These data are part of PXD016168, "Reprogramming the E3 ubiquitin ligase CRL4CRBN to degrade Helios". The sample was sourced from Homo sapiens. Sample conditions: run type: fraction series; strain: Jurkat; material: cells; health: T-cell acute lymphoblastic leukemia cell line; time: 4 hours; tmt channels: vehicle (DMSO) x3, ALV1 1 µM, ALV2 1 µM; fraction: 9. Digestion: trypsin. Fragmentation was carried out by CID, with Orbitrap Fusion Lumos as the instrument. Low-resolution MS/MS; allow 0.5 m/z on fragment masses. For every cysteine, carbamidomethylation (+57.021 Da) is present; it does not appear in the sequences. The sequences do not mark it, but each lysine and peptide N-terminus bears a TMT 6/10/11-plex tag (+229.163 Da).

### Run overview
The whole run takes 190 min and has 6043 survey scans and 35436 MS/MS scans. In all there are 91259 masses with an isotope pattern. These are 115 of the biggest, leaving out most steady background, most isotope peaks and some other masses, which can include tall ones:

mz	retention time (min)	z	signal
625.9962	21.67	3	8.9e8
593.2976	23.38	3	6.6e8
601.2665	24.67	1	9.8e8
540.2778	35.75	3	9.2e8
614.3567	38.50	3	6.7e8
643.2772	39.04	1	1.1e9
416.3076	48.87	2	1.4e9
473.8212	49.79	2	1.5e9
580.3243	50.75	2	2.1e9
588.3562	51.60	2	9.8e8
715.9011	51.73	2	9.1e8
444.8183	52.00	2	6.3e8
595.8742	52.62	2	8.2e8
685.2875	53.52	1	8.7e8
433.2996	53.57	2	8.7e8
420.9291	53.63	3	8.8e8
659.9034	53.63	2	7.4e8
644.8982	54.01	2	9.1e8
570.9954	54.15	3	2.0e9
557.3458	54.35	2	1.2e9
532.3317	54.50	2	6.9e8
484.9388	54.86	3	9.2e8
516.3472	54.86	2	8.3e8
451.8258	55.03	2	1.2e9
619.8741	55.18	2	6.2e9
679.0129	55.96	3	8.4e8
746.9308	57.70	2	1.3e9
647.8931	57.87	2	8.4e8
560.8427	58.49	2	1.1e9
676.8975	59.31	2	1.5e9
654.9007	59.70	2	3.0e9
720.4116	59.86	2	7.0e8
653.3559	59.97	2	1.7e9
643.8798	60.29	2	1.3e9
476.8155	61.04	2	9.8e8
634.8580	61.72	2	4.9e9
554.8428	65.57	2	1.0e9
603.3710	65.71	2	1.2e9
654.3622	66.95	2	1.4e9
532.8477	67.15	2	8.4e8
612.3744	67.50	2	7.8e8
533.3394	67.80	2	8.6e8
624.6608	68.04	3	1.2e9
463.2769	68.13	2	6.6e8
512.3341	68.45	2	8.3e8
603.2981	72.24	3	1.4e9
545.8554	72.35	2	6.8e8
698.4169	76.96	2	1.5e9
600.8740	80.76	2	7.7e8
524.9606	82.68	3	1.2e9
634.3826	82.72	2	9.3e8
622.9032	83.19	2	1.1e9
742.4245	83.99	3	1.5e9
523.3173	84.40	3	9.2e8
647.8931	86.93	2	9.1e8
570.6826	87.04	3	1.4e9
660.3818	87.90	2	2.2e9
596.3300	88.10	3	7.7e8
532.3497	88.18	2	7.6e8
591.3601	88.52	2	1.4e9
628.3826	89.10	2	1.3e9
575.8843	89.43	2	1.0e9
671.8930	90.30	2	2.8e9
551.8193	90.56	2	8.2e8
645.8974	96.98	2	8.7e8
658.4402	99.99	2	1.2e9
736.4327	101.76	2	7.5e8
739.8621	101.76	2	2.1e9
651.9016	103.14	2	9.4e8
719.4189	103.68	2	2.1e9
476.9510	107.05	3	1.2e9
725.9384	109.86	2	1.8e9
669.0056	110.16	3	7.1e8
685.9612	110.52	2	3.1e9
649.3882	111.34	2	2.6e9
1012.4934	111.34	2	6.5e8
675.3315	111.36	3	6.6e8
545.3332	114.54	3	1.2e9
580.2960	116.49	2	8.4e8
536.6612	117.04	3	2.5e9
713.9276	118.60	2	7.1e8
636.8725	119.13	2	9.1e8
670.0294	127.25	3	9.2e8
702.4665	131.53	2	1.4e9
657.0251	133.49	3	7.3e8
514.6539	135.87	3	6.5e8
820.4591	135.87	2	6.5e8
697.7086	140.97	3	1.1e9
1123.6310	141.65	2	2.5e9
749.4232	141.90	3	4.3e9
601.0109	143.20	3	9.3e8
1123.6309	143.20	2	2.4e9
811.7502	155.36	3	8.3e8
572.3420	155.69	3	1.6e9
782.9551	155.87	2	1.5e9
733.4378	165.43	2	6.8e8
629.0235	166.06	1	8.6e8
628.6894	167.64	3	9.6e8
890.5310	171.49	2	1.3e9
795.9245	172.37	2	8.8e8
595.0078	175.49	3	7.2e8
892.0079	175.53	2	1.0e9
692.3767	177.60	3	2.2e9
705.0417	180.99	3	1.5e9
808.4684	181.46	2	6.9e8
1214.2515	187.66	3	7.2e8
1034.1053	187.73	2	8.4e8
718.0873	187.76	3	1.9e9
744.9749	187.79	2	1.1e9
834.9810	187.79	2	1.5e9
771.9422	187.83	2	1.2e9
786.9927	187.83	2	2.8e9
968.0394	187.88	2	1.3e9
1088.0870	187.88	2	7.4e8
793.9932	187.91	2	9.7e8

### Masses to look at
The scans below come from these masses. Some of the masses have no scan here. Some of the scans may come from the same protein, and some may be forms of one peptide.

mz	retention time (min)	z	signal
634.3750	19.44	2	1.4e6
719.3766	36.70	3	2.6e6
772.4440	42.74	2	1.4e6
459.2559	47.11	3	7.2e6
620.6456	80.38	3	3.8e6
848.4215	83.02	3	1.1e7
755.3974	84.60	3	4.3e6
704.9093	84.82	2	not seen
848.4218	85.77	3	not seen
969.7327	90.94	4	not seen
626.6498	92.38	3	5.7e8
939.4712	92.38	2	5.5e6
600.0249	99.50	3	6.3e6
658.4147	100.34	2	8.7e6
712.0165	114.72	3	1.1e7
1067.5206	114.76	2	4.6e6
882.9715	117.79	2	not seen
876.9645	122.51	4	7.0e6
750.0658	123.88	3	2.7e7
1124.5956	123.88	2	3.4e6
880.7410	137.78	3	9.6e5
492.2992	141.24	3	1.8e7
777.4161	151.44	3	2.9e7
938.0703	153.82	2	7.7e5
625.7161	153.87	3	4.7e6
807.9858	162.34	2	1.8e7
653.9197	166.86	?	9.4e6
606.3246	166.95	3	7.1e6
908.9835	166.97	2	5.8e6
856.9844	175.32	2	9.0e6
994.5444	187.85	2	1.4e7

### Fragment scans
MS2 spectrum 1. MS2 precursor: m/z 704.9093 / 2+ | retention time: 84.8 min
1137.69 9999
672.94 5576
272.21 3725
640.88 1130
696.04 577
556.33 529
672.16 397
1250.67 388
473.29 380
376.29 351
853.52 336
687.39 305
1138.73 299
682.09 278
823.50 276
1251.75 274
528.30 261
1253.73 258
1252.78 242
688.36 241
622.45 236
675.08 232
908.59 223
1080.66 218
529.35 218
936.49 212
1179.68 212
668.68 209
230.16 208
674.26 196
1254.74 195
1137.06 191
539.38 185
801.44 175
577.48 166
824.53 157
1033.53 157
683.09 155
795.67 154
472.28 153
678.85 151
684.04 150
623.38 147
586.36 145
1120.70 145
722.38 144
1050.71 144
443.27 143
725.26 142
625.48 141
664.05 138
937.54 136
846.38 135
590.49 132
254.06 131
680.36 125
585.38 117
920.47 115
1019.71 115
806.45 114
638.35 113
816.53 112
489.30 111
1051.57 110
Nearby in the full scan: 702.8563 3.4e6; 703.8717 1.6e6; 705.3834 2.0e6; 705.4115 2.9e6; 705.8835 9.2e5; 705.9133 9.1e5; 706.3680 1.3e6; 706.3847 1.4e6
Best match: VNLPAALNDPR
Match confidence: fairly confident, 95%
Identified fragments:
ion	m/z
b9	1137.69
y2	272.21
precursor-H2O(2+)	696.04
b3	556.33
y8	853.52
b9 iso1	1138.73
a3	528.30
b7	908.59
y10	1080.66

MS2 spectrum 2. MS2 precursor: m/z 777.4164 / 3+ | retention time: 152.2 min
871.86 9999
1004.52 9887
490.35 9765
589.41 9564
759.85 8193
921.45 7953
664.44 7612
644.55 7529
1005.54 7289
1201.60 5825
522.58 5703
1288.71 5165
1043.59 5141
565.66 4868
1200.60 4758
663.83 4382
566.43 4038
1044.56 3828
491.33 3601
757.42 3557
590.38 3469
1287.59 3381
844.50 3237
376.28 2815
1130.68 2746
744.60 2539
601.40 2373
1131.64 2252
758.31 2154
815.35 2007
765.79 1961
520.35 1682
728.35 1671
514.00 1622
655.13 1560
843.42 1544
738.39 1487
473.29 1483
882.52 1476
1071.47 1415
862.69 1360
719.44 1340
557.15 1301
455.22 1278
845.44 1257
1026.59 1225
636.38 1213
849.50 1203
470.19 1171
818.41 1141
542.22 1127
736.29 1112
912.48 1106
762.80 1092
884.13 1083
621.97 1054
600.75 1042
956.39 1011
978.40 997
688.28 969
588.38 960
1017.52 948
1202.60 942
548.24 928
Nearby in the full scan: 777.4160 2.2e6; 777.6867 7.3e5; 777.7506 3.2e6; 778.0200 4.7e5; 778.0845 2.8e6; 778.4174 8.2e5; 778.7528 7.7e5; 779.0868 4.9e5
Best match: DEGLLSCPVSPEDIVNK
Match confidence: confident, 99%
Identified fragments:
ion	m/z
b14(2+)	871.86
b7	1004.52
y2	490.35
y3	589.41
b15(2+)	921.45
b10(2+)	644.55
b7 iso1	1005.54
y7	1043.59
y8(2+)	565.66
b9	1200.60
y10(2+)	663.83
y7 iso1	1044.56
y2 iso1	491.33
b5 or b12(2+)	757.42
y3 iso1	590.38
b10	1287.59
b6	844.50
y1	376.28
y8	1130.68
y8 iso1	1131.64
y2-NH3	473.29
b14-H2O(2+)	862.69
b6 iso1	845.44
y7-NH3	1026.59
b9(2+)	600.75

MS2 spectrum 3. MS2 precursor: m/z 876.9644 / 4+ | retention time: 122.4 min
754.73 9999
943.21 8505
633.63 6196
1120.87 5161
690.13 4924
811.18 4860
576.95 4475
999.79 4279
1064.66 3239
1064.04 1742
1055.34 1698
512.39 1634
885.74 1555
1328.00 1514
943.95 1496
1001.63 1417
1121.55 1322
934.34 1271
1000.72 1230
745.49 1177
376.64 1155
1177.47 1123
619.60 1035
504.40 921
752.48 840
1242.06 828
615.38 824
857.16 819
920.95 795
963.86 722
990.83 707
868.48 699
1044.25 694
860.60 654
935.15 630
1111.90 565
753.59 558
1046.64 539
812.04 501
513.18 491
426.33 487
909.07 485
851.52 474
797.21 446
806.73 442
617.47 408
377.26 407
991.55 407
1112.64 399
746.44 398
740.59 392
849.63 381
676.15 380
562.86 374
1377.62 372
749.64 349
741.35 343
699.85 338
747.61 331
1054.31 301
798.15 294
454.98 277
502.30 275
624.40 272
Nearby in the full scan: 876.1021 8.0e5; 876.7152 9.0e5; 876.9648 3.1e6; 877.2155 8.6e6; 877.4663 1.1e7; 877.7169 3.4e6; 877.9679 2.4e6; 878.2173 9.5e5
Best match: QGSLHVGDEILEIN[+0.9840]GTNVTNHSVDQLQK
Match confidence: fairly confident, 90%
Identified fragments:
ion	m/z
b12(2+)	754.73
y15(2+)	943.21
b10(2+)	633.63
y18(2+)	1120.87
b11(2+)	690.13
b13(2+)	811.18
b9(2+)	576.95
y16(2+)	999.79
y17(2+)	1064.04
y17-H2O(2+)	1055.34
b8(2+)	512.39
y14(2+) or y22(3+)	885.74
y22(2+)	1328.00
y15-H2O(2+) or y15-NH3(2+)	934.34
y4	745.49
b5(2+) or y1	376.64
y19(2+)	1177.47
y2	504.40
b5	752.48
y20(2+)	1242.06
b4	615.38
y13(2+)	857.16
b14(2+)	868.48
y5	860.60
y7	1046.64
b6(2+)	426.33
b6	851.52
y12(2+)	806.73
y3	617.47
y4 iso1	746.44
y11(2+)	749.64
b18(2+)	1054.31
b7(2+)	454.98
b3	502.30

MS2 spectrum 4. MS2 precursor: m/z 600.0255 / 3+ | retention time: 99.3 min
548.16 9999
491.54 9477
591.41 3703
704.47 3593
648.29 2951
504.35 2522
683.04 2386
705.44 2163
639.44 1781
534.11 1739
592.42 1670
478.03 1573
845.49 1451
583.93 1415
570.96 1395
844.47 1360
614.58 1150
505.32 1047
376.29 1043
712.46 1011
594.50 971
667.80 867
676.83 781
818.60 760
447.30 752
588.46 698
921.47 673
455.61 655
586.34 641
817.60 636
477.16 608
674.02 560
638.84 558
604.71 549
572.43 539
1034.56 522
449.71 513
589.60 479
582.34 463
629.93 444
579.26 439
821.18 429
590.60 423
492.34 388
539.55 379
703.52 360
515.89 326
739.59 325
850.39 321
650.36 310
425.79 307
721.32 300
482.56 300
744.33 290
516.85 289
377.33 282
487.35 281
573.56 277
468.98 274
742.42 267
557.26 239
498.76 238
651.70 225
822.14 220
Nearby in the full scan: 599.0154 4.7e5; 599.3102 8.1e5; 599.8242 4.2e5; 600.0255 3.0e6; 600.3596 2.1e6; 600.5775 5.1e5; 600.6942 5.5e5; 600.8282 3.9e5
Best match: NATSLQHLLSGAK
Match confidence: confident, 99%
Identified fragments:
ion	m/z
b8(2+)	548.16
b7(2+)	491.54
y4	591.41
y5	704.47
b10(2+)	648.29
y3	504.35
y5 iso1	705.44
y4 iso1	592.42
y7(2+)	478.03
b6	844.47
y3 iso1	505.32
y1	376.29
y2	447.30
b4-NH3	586.34
y6	817.60
y1 iso1	377.33
y3-NH3	487.35

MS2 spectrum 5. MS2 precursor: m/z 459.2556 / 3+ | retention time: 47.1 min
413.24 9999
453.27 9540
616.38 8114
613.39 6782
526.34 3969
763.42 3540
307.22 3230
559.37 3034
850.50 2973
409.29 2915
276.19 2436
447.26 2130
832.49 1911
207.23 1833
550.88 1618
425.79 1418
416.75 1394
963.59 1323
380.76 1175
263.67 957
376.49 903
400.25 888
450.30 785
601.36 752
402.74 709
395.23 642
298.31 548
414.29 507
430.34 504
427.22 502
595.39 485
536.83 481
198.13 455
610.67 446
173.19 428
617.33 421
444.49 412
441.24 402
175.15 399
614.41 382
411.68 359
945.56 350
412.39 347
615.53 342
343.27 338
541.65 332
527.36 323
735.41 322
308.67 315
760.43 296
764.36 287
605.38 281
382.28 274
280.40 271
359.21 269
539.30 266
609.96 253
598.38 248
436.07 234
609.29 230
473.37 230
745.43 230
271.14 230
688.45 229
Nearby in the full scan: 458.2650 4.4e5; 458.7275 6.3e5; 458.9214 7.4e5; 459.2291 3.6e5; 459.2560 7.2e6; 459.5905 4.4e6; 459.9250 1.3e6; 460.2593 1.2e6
Best match: LSEGFSIHTR
Match confidence: confident, 99%
Identified fragments:
ion	m/z
y3	413.24
precursor-H2O(3+)	453.27
b4	616.38
y5	613.39
y4	526.34
b5	763.42
y5(2+)	307.22
b3	559.37
b6	850.50
y7(2+)	409.29
y2	276.19
b6-H2O	832.49
y3(2+)	207.23
b8(2+)	550.88
b6(2+)	425.79
b6-H2O(2+)	416.75
b7	963.59
y6(2+)	380.76
y4(2+)	263.67
y7-H2O(2+)	400.25
b9(2+)	601.36
y3-H2O	395.23
y3 iso1	414.29
b2	430.34
y5-H2O	595.39
b4 iso1	617.33
y1	175.15
y5 iso1	614.41
b7-H2O	945.56
b2-H2O	412.39
b1	343.27
y4 iso1	527.36
y6	760.43
b5 iso1	764.36
b5(2+)	382.28
b4-H2O	598.38
b5-H2O	745.43

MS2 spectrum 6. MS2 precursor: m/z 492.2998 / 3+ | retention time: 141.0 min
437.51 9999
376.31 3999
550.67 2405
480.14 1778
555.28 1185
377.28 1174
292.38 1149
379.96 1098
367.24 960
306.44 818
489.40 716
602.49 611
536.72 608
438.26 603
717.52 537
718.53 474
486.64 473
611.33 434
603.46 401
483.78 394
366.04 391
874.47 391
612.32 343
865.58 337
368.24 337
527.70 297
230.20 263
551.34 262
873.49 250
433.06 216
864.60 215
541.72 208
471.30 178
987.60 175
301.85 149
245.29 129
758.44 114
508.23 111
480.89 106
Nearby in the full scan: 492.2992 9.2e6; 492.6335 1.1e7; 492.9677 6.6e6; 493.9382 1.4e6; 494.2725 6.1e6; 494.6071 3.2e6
Best match: HPFFDLLK
Match confidence: confident, 99%
Identified fragments:
ion	m/z
b5(2+)	437.51
y1	376.31
b7(2+)	550.67
y7(2+)	555.28
y1 iso1	377.28
b4(2+)	379.96
b1	367.24
b3(2+)	306.44
y2	489.40
y3	602.49
y4	717.52
b3	611.33
b1 iso1	368.24
b5	873.49
y5(2+)	433.06
y5	864.60
b4	758.44

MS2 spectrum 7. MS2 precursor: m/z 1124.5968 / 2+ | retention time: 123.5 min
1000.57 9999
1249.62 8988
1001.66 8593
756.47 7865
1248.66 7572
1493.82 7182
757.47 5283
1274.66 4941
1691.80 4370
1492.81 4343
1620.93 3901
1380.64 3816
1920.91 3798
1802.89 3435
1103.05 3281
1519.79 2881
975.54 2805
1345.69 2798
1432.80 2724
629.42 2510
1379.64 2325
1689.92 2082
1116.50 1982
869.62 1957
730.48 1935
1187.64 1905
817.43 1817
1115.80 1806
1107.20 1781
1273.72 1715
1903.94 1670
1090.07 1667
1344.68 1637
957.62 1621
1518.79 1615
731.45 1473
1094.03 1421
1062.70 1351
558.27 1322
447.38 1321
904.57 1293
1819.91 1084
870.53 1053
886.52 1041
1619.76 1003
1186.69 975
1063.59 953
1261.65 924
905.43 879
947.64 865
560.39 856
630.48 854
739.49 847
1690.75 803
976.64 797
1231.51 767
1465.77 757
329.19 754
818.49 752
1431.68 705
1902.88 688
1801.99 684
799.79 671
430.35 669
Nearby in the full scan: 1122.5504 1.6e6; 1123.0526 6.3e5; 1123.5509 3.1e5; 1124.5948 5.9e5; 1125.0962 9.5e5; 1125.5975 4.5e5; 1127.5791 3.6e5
Best match: VTQATSSASADMLPVITGNR
Match confidence: confident, 99%
Identified fragments:
ion	m/z
y9	1000.57
y7	756.47
b11	1248.66
b13	1492.81
b8	975.54
b4	629.42
b12	1379.64
y8	869.62
b5	730.48
b6	817.43
precursor-H2O(2+)	1115.80
y12	1273.72
y13	1344.68
b8-H2O	957.62
y15	1518.79
b9	1062.70
b3 or y10(2+)	558.27
y4	447.38
b7	904.57
y8 iso1	870.53
b7-H2O	886.52
y16	1619.76
y11	1186.69
b9 iso1	1063.59
b7 iso1	905.43
a8	947.64
y5	560.39
b4 iso1	630.48
y7-NH3	739.49
b8 iso1	976.64
b11-NH3	1231.51
b6 iso1	818.49
y14	1431.68
y19-NH3	1902.88
b16	1801.99
b2	430.35

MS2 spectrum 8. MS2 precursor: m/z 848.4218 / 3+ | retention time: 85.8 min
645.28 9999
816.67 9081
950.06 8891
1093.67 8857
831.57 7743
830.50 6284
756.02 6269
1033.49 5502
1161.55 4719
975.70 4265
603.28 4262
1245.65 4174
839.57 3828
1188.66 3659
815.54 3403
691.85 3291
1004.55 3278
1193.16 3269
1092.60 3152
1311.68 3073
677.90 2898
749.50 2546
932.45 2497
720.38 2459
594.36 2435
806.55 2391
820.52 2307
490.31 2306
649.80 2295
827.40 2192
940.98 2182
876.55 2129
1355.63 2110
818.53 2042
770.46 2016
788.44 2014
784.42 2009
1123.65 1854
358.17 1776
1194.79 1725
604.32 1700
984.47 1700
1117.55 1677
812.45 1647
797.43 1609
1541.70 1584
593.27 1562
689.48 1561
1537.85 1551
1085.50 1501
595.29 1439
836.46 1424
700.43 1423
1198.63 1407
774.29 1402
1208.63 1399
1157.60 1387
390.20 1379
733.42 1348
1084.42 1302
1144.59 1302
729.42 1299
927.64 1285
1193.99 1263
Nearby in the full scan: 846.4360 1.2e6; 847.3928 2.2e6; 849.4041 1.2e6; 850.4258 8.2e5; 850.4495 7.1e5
Best match: QPYAVSELAGHQTSAES[-18.0106]WGTGR
Match confidence: tentative, 60%
Could also be: QPYAVSELAGHQT[-18.0106]SAESWGTGR (doubtful, 10%); QPYAVSELAGHQTSAESWGT[-18.0106]GR (doubtful, 5%); QPYAVSELAGHQTS[-18.0106]AESWGTGR (doubtful, 5%)
Identified fragments, assuming the first:
ion	m/z
y6	645.28
b16(2+)	950.06
y21(2+)	1093.67
b12(2+)	756.02
y10	1033.49
y11	1161.55
b17-H2O(2+)	975.70
b10	1245.65
b9	1188.66
b11(2+)	691.85
b7	1004.55
y9	932.45
b13(2+)	806.55
y12(2+)	649.80
y8-H2O	827.40
b16-H2O(2+)	940.98
b15-H2O(2+)	876.55
y13	1355.63
b5-H2O or y15(2+)	770.46
b5	788.44
b1	358.17
b17(2+)	984.47
b8	1117.55
b13-H2O(2+)	797.43
b4	689.48
y7	774.29
y4	390.20
y21(3+)	729.42

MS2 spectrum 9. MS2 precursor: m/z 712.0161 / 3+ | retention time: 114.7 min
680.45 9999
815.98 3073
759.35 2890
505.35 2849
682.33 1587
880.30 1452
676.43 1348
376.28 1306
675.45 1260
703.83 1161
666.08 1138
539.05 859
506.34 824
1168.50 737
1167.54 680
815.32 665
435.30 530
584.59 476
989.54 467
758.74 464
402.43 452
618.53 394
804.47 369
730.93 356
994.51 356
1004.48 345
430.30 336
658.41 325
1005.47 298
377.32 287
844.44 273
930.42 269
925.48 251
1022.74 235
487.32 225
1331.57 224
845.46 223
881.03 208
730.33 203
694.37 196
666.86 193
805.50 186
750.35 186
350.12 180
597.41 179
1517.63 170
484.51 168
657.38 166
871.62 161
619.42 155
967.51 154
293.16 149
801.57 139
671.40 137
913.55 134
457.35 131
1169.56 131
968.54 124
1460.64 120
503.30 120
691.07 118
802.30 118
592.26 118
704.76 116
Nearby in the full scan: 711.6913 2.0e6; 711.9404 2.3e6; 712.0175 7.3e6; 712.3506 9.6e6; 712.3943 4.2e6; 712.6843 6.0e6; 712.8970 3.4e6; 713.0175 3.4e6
Best match: NAENWCYYEGLEK
Match confidence: confident, 99%
Identified fragments:
ion	m/z
y2	505.35
b12(2+)	880.30
y1	376.28
y4	675.45
b8(2+)	666.08
y2 iso1	506.34
b7	1167.54
b11(2+)	815.32
b10(2+)	758.74
y3	618.53
y5	804.47
b6	1004.48
b4	658.41
y1 iso1	377.32
b5	844.44
y2-H2O	487.32
y5 iso1	805.50
y3 iso1	619.42
y6	967.51

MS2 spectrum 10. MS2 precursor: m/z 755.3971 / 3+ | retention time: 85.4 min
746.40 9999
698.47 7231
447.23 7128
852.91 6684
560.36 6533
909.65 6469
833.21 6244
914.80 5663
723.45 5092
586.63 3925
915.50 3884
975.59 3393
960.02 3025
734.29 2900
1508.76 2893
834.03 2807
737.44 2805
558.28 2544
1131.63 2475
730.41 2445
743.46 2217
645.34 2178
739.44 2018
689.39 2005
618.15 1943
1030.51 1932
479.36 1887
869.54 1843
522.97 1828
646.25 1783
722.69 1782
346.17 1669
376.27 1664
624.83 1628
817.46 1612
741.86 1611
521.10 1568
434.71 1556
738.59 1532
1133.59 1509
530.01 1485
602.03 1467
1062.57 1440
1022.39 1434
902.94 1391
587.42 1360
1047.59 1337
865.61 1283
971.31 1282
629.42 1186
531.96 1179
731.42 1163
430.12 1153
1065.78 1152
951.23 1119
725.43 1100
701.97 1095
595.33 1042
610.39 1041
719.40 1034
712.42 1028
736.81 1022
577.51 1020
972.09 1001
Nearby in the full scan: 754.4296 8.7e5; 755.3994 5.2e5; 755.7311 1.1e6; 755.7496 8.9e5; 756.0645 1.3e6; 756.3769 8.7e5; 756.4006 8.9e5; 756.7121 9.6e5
Against scan 7, the neutral mass is about 15.99 Da heavier. Recurring here: that scan's b4, b5, b6, b8, b9, y4, y5 and y8. Moved by the same mass: that scan's b13 to 1508.76.
Best match: VTQATSSASADM[+15.9949]LPVITGNR
Match confidence: confident, 99%
Identified fragments:
ion	m/z
b12(2+)	698.47
y4	447.23
b15(2+)	852.91
y5	560.36
b16(2+)	909.65
b8	975.59
b17(2+)	960.02
b13	1508.76
b3 or b10-H2O(2+)	558.28
y10	1131.63
b5	730.41
y12(2+)	645.34
y7-NH3	739.44
b12-H2O(2+)	689.39
y8	869.54
y3	346.17
b11(2+)	624.83
b6	817.46
b10	1133.59
y11(2+)	602.03
b9	1062.57
b4	629.42
b5 iso1	731.42
b17-H2O(2+)	951.23
b5-H2O	712.42

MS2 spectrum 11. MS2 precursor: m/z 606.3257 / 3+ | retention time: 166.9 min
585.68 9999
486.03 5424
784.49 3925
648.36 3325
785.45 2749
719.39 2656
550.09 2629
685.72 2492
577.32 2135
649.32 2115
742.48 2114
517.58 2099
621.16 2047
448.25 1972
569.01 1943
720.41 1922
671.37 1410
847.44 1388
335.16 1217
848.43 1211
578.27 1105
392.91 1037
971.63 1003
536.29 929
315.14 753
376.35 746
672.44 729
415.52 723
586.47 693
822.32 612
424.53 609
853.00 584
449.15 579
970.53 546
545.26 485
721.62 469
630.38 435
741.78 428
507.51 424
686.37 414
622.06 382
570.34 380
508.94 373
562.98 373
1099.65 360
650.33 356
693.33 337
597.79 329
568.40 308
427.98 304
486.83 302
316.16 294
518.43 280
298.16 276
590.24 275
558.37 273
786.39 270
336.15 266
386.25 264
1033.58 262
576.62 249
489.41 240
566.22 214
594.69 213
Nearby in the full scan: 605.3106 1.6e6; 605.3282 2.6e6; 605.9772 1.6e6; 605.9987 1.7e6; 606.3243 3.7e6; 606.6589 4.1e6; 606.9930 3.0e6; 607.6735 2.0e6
Best match: NVDILWQAAEICR
Match confidence: confident, 99%
Identified fragments:
ion	m/z
b8(2+)	585.68
b6(2+)	486.03
b5	784.49
y5	648.36
y6	719.39
b7(2+)	550.09
b10(2+)	685.72
y4	577.32
y8(2+)	517.58
b9(2+)	621.16
y3	448.25
b4	671.37
y7	847.44
y2	335.16
b5(2+)	392.91
b4 iso1	672.44
y3 iso1	449.15
b6	970.53
b3	558.37
y8	1033.58

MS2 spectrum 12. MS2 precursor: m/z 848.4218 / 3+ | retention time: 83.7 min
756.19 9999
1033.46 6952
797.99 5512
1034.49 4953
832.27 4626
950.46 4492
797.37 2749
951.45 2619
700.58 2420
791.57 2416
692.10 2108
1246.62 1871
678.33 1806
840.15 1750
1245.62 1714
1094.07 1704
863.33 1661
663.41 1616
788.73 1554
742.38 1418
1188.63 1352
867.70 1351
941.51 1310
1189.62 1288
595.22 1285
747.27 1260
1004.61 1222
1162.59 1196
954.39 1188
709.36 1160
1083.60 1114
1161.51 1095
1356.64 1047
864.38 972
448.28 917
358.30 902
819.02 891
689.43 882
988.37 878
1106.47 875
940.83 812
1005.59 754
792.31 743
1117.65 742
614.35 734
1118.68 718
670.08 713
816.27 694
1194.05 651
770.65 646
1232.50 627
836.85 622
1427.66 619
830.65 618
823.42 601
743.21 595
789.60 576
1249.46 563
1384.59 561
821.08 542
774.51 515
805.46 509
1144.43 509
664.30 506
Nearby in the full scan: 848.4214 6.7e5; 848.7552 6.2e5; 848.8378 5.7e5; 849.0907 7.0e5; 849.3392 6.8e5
Best match: QPYAVSELAGHQT[-18.0106]SAESWGTGR
Match confidence: fairly confident, 90%
Identified fragments:
ion	m/z
b12(2+)	756.19
y10	1033.46
y10 iso1	1034.49
b14-H2O(2+) or b14-NH3(2+)	832.27
y9	950.46
b13(2+)	797.37
y9 iso1	951.45
b11(2+)	692.10
y13(2+)	678.33
b10	1245.62
y8	863.33
y6	663.41
b9	1188.63
b7	1004.61
y11	1161.51
y8 iso1	864.38
b1	358.30
b4	689.43
b19(2+)	1106.47
b16(2+)	940.83
b7 iso1	1005.59
y7	792.31
b8	1117.65
y15(2+)	770.65
y11-NH3	1144.43
y6 iso1	664.30

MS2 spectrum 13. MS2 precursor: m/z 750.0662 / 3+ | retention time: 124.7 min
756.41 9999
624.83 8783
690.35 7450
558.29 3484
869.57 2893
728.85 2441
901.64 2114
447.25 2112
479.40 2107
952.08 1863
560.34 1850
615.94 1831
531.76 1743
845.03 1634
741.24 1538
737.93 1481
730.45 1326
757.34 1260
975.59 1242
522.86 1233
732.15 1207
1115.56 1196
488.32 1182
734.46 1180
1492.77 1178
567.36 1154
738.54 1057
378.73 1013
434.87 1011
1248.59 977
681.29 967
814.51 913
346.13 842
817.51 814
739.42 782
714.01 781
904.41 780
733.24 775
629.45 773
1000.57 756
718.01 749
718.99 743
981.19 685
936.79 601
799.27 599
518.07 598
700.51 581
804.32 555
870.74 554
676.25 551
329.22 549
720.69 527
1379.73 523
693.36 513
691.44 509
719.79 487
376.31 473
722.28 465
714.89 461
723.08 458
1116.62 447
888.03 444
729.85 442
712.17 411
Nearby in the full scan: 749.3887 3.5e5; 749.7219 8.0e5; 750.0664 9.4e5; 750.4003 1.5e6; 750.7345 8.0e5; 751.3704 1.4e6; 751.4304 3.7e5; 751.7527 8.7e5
The same neutral mass as scan 7, in a different charge state. Recurring here: scan 7's b11, b12, b13, y4, y5, y7, y8 and y9.
Best match: VTQATSSASADMLPVITGNR
Match confidence: confident, 99%
Identified fragments:
ion	m/z
y7	756.41
b11(2+)	624.83
b12(2+)	690.35
y10(2+) or b3	558.29
y8	869.57
b16(2+)	901.64
y4	447.25
y5	560.34
b11-H2O(2+)	615.94
b9(2+)	531.76
b15(2+)	845.03
b13-H2O(2+)	737.93
b5	730.45
y7 iso1	757.34
b8	975.59
y10	1115.56
b8(2+)	488.32
b13	1492.77
b10(2+)	567.36
y7(2+)	378.73
b11	1248.59
b12-H2O(2+)	681.29
y3	346.13
b6	817.51
b7	904.41
b4	629.45
y9	1000.57
y8 iso1	870.74
b12	1379.73

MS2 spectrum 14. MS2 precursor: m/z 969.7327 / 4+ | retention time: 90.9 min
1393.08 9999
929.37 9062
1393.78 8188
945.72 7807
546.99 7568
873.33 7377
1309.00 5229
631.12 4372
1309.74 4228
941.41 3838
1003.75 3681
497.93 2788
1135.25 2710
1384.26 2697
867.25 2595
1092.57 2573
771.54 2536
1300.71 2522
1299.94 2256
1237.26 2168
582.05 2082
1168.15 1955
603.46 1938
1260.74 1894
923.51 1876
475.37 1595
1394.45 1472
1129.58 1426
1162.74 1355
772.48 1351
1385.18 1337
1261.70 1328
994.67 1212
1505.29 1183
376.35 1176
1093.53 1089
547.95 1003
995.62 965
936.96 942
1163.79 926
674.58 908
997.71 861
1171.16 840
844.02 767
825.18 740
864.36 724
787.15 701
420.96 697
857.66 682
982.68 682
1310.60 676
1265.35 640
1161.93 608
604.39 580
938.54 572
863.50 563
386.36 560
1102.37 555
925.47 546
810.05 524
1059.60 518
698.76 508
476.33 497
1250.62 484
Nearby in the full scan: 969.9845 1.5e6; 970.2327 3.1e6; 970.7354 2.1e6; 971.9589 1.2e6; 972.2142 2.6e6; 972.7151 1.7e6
Best match: SRPEAVSHPLNTVTEDMYTNGSPAPGS[+79.9663]PAQVK
Match confidence: confident, 98%
Identified fragments:
ion	m/z
b24(2+)	1393.08
precursor-H3PO4(4+)	945.72
y8(2+)	546.99
b22(2+)	1309.00
y10(2+)	631.12
y8-H3PO4(2+)	497.93
y8	1092.57
y5	771.54
b22-H2O(2+)	1299.94
y10-H3PO4(2+)	582.05
y3	603.46
y10	1260.74
y2	475.37
y10-H3PO4 or a9	1162.74
y5 iso1	772.48
y10 iso1	1261.70
y8-H3PO4	994.67
y1	376.35
y4	674.58
b21(3+)	844.02
y6-H3PO4(2+)	420.96
b21(2+)	1265.35
y3 iso1	604.39
y2 iso1	476.33

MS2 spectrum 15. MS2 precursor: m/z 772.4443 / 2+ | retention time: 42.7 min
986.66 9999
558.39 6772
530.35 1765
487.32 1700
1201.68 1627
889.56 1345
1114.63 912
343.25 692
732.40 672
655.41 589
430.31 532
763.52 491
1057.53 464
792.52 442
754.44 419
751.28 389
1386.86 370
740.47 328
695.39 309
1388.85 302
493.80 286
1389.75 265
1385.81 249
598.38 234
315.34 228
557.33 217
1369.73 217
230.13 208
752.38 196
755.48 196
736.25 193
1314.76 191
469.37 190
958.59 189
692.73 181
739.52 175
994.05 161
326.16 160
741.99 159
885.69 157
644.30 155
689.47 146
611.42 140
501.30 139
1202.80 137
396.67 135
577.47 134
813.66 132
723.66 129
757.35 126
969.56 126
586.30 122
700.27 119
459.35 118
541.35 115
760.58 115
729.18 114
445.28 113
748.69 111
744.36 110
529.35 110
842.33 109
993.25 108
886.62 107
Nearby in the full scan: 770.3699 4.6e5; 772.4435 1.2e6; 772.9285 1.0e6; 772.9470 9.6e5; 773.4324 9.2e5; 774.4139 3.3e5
Best match: LSGAPPPPPSAPAR
Match confidence: confident, 99%
Identified fragments:
ion	m/z
y10	986.66
b4	558.39
a4	530.35
b3	487.32
y13 or b11	1201.68
y9	889.56
y12	1114.63
b5	655.41
b2	430.31
precursor-H2O(2+)	763.52
y11	1057.53
y8	792.52
y7	695.39
y10(2+)	493.80
y6	598.38
a1	315.34
b13	1369.73

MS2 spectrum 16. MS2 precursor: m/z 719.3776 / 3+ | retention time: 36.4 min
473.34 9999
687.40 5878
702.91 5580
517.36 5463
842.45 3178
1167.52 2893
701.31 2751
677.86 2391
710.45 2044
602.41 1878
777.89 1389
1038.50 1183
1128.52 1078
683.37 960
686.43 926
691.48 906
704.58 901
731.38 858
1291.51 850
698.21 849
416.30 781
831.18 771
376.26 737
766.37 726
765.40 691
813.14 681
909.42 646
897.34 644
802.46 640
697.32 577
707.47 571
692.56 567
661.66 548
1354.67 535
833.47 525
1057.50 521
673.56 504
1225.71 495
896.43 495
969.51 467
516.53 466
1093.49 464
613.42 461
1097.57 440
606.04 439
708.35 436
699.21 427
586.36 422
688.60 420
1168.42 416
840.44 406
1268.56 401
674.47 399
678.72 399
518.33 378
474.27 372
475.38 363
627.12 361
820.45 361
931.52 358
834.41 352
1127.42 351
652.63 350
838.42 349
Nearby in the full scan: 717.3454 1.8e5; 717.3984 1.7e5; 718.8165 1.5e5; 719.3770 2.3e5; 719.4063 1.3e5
Best match: SVTPPEEQQEAEEPK
Match confidence: confident, 99%
Identified fragments:
ion	m/z
y2	473.34
b3	517.36
b13(2+)	842.45
b10(2+)	677.86
y3	602.41
b12(2+)	777.89
a5	683.37
b11-H2O(2+)	704.58
y4	731.38
b2	416.30
y1	376.26
y5	802.46
b10	1354.67
b9	1225.71
b7	969.51
b9(2+)	613.42
b8	1097.57
b6	840.44
b3 iso1	518.33
y2 iso1	474.27
y12(2+)	820.45
y6	931.52

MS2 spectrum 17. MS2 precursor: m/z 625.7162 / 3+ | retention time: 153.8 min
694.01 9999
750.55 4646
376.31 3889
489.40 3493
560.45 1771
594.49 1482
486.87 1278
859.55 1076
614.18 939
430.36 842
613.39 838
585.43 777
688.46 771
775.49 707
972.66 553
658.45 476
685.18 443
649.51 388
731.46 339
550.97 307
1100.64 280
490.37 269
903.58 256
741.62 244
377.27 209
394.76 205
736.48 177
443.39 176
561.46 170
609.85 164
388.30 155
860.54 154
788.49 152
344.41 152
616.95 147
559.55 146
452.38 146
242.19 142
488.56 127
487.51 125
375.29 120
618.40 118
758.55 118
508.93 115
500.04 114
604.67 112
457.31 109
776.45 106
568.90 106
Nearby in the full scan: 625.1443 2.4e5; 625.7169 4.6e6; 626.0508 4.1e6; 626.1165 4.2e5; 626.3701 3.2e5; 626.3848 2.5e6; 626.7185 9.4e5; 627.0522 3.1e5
Best match: STSLLGALQSQAIK
Match confidence: confident, 99%
Identified fragments:
ion	m/z
b12(2+)	694.01
b13(2+)	750.55
y1	376.31
y2	489.40
y3	560.45
b10(2+)	594.49
b8(2+)	486.87
b7	859.55
b7(2+)	430.36
b10-H2O(2+)	585.43
y4	688.46
y5	775.49
b8	972.66
b11(2+)	658.45
b11-H2O(2+)	649.51
b5	731.46
b9(2+)	550.97
b9	1100.64
y2 iso1	490.37
y6	903.58
b13-H2O(2+)	741.62
y1 iso1	377.27
b6(2+)	394.76
y3 iso1	561.46
b7 iso1	860.54
y5 iso1	776.45

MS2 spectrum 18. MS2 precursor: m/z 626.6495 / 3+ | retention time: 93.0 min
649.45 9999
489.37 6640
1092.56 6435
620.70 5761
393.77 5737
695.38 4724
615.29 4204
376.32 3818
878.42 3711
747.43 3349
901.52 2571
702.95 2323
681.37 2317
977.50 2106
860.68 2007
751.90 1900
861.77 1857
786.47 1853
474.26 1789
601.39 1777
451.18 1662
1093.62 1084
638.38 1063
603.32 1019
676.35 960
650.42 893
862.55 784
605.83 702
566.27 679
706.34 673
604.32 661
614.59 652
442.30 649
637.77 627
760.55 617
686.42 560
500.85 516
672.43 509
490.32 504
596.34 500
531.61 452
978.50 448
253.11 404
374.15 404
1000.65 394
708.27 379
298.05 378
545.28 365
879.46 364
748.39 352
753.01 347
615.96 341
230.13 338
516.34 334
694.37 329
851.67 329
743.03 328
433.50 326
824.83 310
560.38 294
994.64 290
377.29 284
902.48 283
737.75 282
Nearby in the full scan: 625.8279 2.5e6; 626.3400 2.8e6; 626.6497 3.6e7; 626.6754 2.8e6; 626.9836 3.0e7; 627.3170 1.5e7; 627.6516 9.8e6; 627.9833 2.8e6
Best match: EDAMAMVDHCLK
Match confidence: confident, 99%
Identified fragments:
ion	m/z
y3	649.45
y2	489.37
b8	1092.56
precursor-H2O(3+)	620.70
y4(2+)	393.77
b10(2+)	695.38
b9(2+)	615.29
y1	376.32
b6	878.42
b5	747.43
y5	901.52
y10(2+)	702.95
b7	977.50
y4	786.47
b2	474.26
y5(2+)	451.18
b8 iso1	1093.62
b4	676.35
y3 iso1	650.42
y7(2+)	566.27
y11(2+)	760.55
y6(2+)	500.85
y2 iso1	490.32
b7 iso1	978.50
y6	1000.65
b3	545.28
b6 iso1	879.46
b5 iso1	748.39
y1 iso1	377.29
y5 iso1	902.48

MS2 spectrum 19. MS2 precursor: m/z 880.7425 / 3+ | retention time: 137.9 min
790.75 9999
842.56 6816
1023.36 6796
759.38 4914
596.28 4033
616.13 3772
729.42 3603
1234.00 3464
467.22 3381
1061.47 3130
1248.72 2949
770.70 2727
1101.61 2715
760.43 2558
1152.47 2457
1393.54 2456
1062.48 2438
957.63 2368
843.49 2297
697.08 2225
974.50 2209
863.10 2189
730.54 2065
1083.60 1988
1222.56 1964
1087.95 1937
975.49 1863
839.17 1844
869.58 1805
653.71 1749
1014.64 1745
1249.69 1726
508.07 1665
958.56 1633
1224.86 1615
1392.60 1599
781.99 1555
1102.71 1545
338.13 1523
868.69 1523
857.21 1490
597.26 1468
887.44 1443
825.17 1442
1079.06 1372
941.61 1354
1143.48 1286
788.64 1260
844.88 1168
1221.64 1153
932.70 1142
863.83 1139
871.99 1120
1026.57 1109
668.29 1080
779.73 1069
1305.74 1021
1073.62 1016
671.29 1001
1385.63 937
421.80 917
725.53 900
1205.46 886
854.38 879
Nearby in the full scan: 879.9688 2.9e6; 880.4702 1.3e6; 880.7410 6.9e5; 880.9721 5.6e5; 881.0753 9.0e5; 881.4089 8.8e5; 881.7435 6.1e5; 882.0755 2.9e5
Best match: VSEALLDGSFGNCSSQYEEYR
Match confidence: confident, 99%
Identified fragments:
ion	m/z
b13(2+)	790.75
b6 or y14(2+)	842.56
b17(2+)	1023.36
y5	759.38
y4	596.28
b10-H2O(2+)	616.13
b5	729.42
b20(2+)	1234.00
y3	467.22
y8	1061.47
b10	1248.72
b9	1101.61
y5 iso1	760.43
y8 iso1	1062.48
b7	957.63
y11(2+)	697.08
y7	974.50
b5 iso1	730.54
b9-H2O	1083.60
b11(2+)	653.71
b8	1014.64
b10 iso1	1249.69
b7 iso1	958.56
y11	1392.60
b9 iso1	1102.71
y2	338.13
y4 iso1	597.26
y6	887.44
b16(2+)	941.61
y9	1221.64
b16-H2O(2+)	932.70
y10(2+)	668.29
b11	1305.74
a9	1073.62

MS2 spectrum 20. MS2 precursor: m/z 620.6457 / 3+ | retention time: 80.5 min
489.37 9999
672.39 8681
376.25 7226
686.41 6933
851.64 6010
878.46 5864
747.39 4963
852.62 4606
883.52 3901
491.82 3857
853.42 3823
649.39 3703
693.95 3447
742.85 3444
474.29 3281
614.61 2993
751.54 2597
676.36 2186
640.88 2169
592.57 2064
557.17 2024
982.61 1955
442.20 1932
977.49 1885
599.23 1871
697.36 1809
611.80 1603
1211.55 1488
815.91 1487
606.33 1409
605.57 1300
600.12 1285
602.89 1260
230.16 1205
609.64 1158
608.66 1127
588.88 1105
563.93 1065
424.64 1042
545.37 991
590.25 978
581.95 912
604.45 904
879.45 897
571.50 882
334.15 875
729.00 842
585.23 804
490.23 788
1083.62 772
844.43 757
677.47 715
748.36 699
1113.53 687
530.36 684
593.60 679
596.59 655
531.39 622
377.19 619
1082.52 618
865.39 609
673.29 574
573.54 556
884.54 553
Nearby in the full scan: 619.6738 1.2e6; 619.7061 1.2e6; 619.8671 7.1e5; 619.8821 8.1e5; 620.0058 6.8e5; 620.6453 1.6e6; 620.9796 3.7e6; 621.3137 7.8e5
Against scan 18, the neutral mass is about 18.01 Da lighter. Recurring here: that scan's b3, b4, b5, b6, b7, y1, y2 and y3. Shifted by that mass, divided by the ion's charge: that scan's b9(2+) to 606.33, b10(2+) to 686.41, y5 to 883.52, y5(2+) to 442.20, y6 to 982.61.
Best match: EDAMAMVD[-18.0106]HCLK
Match confidence: fairly confident, 90%
Identified fragments:
ion	m/z
y2	489.37
y1	376.25
b10(2+)	686.41
b6	878.46
b5	747.39
y5	883.52
y6(2+)	491.82
y3	649.39
y10(2+)	693.95
b11(2+)	742.85
b2	474.29
y11(2+)	751.54
b4	676.36
y7(2+)	557.17
y6	982.61
y5(2+)	442.20
b7	977.49
b9	1211.55
b9(2+)	606.33
b3	545.37
b6 iso1	879.45
y2 iso1	490.23
b4 iso1	677.47
b5 iso1	748.36
y7	1113.53
y1 iso1	377.19
y5-H2O	865.39
y5 iso1	884.54

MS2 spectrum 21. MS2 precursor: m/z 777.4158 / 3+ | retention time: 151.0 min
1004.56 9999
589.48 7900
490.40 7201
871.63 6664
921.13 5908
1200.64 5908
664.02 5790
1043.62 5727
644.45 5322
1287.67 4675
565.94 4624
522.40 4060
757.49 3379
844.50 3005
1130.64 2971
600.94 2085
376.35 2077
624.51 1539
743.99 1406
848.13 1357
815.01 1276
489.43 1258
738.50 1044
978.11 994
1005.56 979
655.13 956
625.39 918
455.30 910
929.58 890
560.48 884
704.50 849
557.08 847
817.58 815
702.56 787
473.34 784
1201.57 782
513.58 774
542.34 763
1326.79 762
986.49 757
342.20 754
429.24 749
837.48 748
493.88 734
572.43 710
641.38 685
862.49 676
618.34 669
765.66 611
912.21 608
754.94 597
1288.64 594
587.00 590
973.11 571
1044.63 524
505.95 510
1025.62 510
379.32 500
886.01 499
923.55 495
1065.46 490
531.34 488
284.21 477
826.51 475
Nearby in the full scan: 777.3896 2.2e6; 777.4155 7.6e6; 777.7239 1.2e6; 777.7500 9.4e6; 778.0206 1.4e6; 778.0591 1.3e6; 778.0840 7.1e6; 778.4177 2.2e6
Same precursor as scan 2. The peaks in common include scan 2's b15(2+), y1, y2, y3, y7, y8, y8(2+) and y10(2+).
Best match: DEGLLSCPVSPEDIVNK
Match confidence: confident, 99%
Identified fragments:
ion	m/z
b7	1004.56
y3	589.48
y2	490.40
b14(2+)	871.63
b15(2+)	921.13
b9	1200.64
y10(2+)	664.02
y7	1043.62
b4 or b10(2+)	644.45
b10	1287.67
y8(2+)	565.94
y7(2+)	522.40
b5 or b12(2+)	757.49
b6	844.50
y8	1130.64
b9(2+)	600.94
y1	376.35
y11(2+)	743.99
b13(2+)	815.01
b16(2+)	978.11
b7 iso1	1005.56
y10-H2O(2+)	655.13
y8-H2O(2+)	557.08
y5	817.58
y4	702.56
y2-NH3	473.34
b9 iso1	1201.57
b8-H2O(2+)	542.34
y10	1326.79
b7-H2O	986.49
y3-NH3	572.43
b14-H2O(2+)	862.49
b15-H2O(2+)	912.21
b10 iso1	1288.64
y7 iso1	1044.63
y7-H2O	1025.62
b3	531.34
b6-H2O	826.51

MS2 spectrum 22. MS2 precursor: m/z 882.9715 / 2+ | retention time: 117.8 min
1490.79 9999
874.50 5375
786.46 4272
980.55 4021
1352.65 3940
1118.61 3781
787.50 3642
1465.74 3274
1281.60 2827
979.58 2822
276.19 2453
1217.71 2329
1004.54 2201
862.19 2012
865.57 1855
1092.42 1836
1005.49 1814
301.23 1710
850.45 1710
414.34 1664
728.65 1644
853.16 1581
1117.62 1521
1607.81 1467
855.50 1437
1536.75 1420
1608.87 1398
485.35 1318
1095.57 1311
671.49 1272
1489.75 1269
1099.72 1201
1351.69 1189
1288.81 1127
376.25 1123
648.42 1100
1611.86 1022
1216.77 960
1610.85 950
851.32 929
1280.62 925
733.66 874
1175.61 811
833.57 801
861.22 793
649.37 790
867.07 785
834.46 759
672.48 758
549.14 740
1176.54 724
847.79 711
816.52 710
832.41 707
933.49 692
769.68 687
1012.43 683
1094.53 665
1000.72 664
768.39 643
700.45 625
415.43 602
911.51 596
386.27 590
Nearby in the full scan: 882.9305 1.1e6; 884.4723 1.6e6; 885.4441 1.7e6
Best match: AIAGEDFAIVASDTR
Match confidence: confident, 99%
Identified fragments:
ion	m/z
b6	786.46
y9	979.58
y2	276.19
b8	1004.54
b1	301.23
b2	414.34
b9	1117.62
b3	485.35
b5	671.49
b13	1489.75
y13	1351.69
y6	648.42
b10	1216.77
y12	1280.62
y5	549.14
y8	832.41
b7	933.49
y10	1094.53
b6-H2O	768.39
b2 iso1	415.43
a2	386.27

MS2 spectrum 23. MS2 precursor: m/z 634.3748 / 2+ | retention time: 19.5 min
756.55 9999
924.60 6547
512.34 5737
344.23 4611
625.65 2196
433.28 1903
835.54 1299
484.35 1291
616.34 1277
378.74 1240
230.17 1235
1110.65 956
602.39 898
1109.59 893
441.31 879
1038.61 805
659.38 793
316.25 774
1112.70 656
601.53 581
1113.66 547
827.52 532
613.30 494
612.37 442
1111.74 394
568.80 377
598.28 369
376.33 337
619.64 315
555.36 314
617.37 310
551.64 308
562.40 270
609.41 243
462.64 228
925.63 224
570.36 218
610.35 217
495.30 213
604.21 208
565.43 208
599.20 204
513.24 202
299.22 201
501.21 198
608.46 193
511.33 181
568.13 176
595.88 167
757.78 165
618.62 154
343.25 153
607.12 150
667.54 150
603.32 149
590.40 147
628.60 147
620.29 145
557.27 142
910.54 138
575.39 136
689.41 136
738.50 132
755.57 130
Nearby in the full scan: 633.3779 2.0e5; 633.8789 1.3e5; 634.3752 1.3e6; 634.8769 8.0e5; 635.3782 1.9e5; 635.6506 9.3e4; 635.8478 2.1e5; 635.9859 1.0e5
Best match: NPAPPEGK
Match confidence: confident, 99%
Identified fragments:
ion	m/z
y5	756.55
y7	924.60
b3	512.34
b1	344.23
precursor-H2O(2+)	625.65
y2	433.28
b6	835.54
a3	484.35
y5(2+)	378.74
b2	441.31
y4	659.38
a1	316.25
y6	827.52
y1	376.33
y3	562.40
b4	609.41
y7 iso1	925.63
b3-NH3	495.30
b3 iso1	513.24

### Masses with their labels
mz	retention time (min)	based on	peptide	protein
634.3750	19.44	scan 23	NPAPPEGK	BORCS6
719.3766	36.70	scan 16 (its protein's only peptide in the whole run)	SVTPPEEQQEAEEPK	CDC25B (rests on one peptide)
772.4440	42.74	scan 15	LSGAPPPPPSAPAR	BORCS6
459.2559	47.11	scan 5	LSEGFSIHTR	PSMB1
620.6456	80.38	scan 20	EDAMAMVD[-18.0106]HCLK	MATR3
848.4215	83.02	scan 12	QPYAVSELAGHQT[-18.0106]SAESWGTGR	RPL4
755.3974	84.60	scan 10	VTQATSSASADM[+15.9949]LPVITGNR	INPP4A
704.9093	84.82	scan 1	VNLPAALNDPR	VPS54
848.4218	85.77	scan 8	QPYAVSELAGHQTSAES[-18.0106]WGTGR (site uncertain)	RPL4
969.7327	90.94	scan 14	SRPEAVSHPLNTVTEDMYTNGSPAPGS[+79.9663]PAQVK	MPP1
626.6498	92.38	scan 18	EDAMAMVDHCLK	MATR3
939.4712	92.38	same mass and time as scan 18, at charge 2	EDAMAMVDHCLK	MATR3
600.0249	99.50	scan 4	NATSLQHLLSGAK	NAA16
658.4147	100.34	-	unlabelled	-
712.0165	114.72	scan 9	NAENWCYYEGLEK	NAA16
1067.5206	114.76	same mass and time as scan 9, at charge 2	NAENWCYYEGLEK	NAA16
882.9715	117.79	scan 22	AIAGEDFAIVASDTR	PSMB1
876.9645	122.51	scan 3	QGSLHVGDEILEIN[+0.9840]GTNVTNHSVDQLQK	MPP1
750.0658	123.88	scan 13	VTQATSSASADMLPVITGNR	INPP4A
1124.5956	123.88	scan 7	VTQATSSASADMLPVITGNR	INPP4A
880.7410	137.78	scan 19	VSEALLDGSFGNCSSQYEEYR	NAA16
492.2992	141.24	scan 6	HPFFDLLK	CLK1 (or a close relative)
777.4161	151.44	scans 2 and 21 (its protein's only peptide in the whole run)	DEGLLSCPVSPEDIVNK	PARVG (rests on one peptide)
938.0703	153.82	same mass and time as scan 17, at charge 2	STSLLGALQSQAIK	VPS54
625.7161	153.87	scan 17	STSLLGALQSQAIK	VPS54
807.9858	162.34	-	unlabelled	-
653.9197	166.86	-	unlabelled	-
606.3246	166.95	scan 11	NVDILWQAAEICR	INPP4A
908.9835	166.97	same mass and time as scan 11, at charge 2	NVDILWQAAEICR	INPP4A
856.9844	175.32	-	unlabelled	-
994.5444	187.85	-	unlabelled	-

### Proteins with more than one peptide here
- Scans 1 and 17: 2 peptides of Vacuolar protein sorting-associated protein 54 (VPS54, Q9P1Q0). These scans cover residues 71-81 and 657-670 of its 977 residues.
- Scans 3 and 14: 2 peptides of 55 kDa erythrocyte membrane protein (MPP1, Q00013). These scans cover residues 31-62 and 108-135 of its 466 residues.
- Scans 4, 9 and 19: 3 peptides of N-alpha-acetyltransferase 16, NatA auxiliary subunit (NAA16, Q6N069). These scans cover residues 254-266, 757-769 and 804-824 of its 864 residues.
- Scans 5 and 22: 2 peptides of Proteasome subunit beta type-1 (PSMB1, P20618). These scans cover residues 42-66 of its 241 residues.
- Scans 7, 10, 11 and 13: 2 peptides of Inositol polyphosphate-4-phosphatase type I A (INPP4A, Q96PE3). These scans cover residues 746-765 and 873-885 of its 977 residues.
- Scans 15 and 23: 2 peptides of BLOC-1-related complex subunit 6 (BORCS6, Q96GS4). These scans cover residues 112-119 and 227-240 of its 357 residues.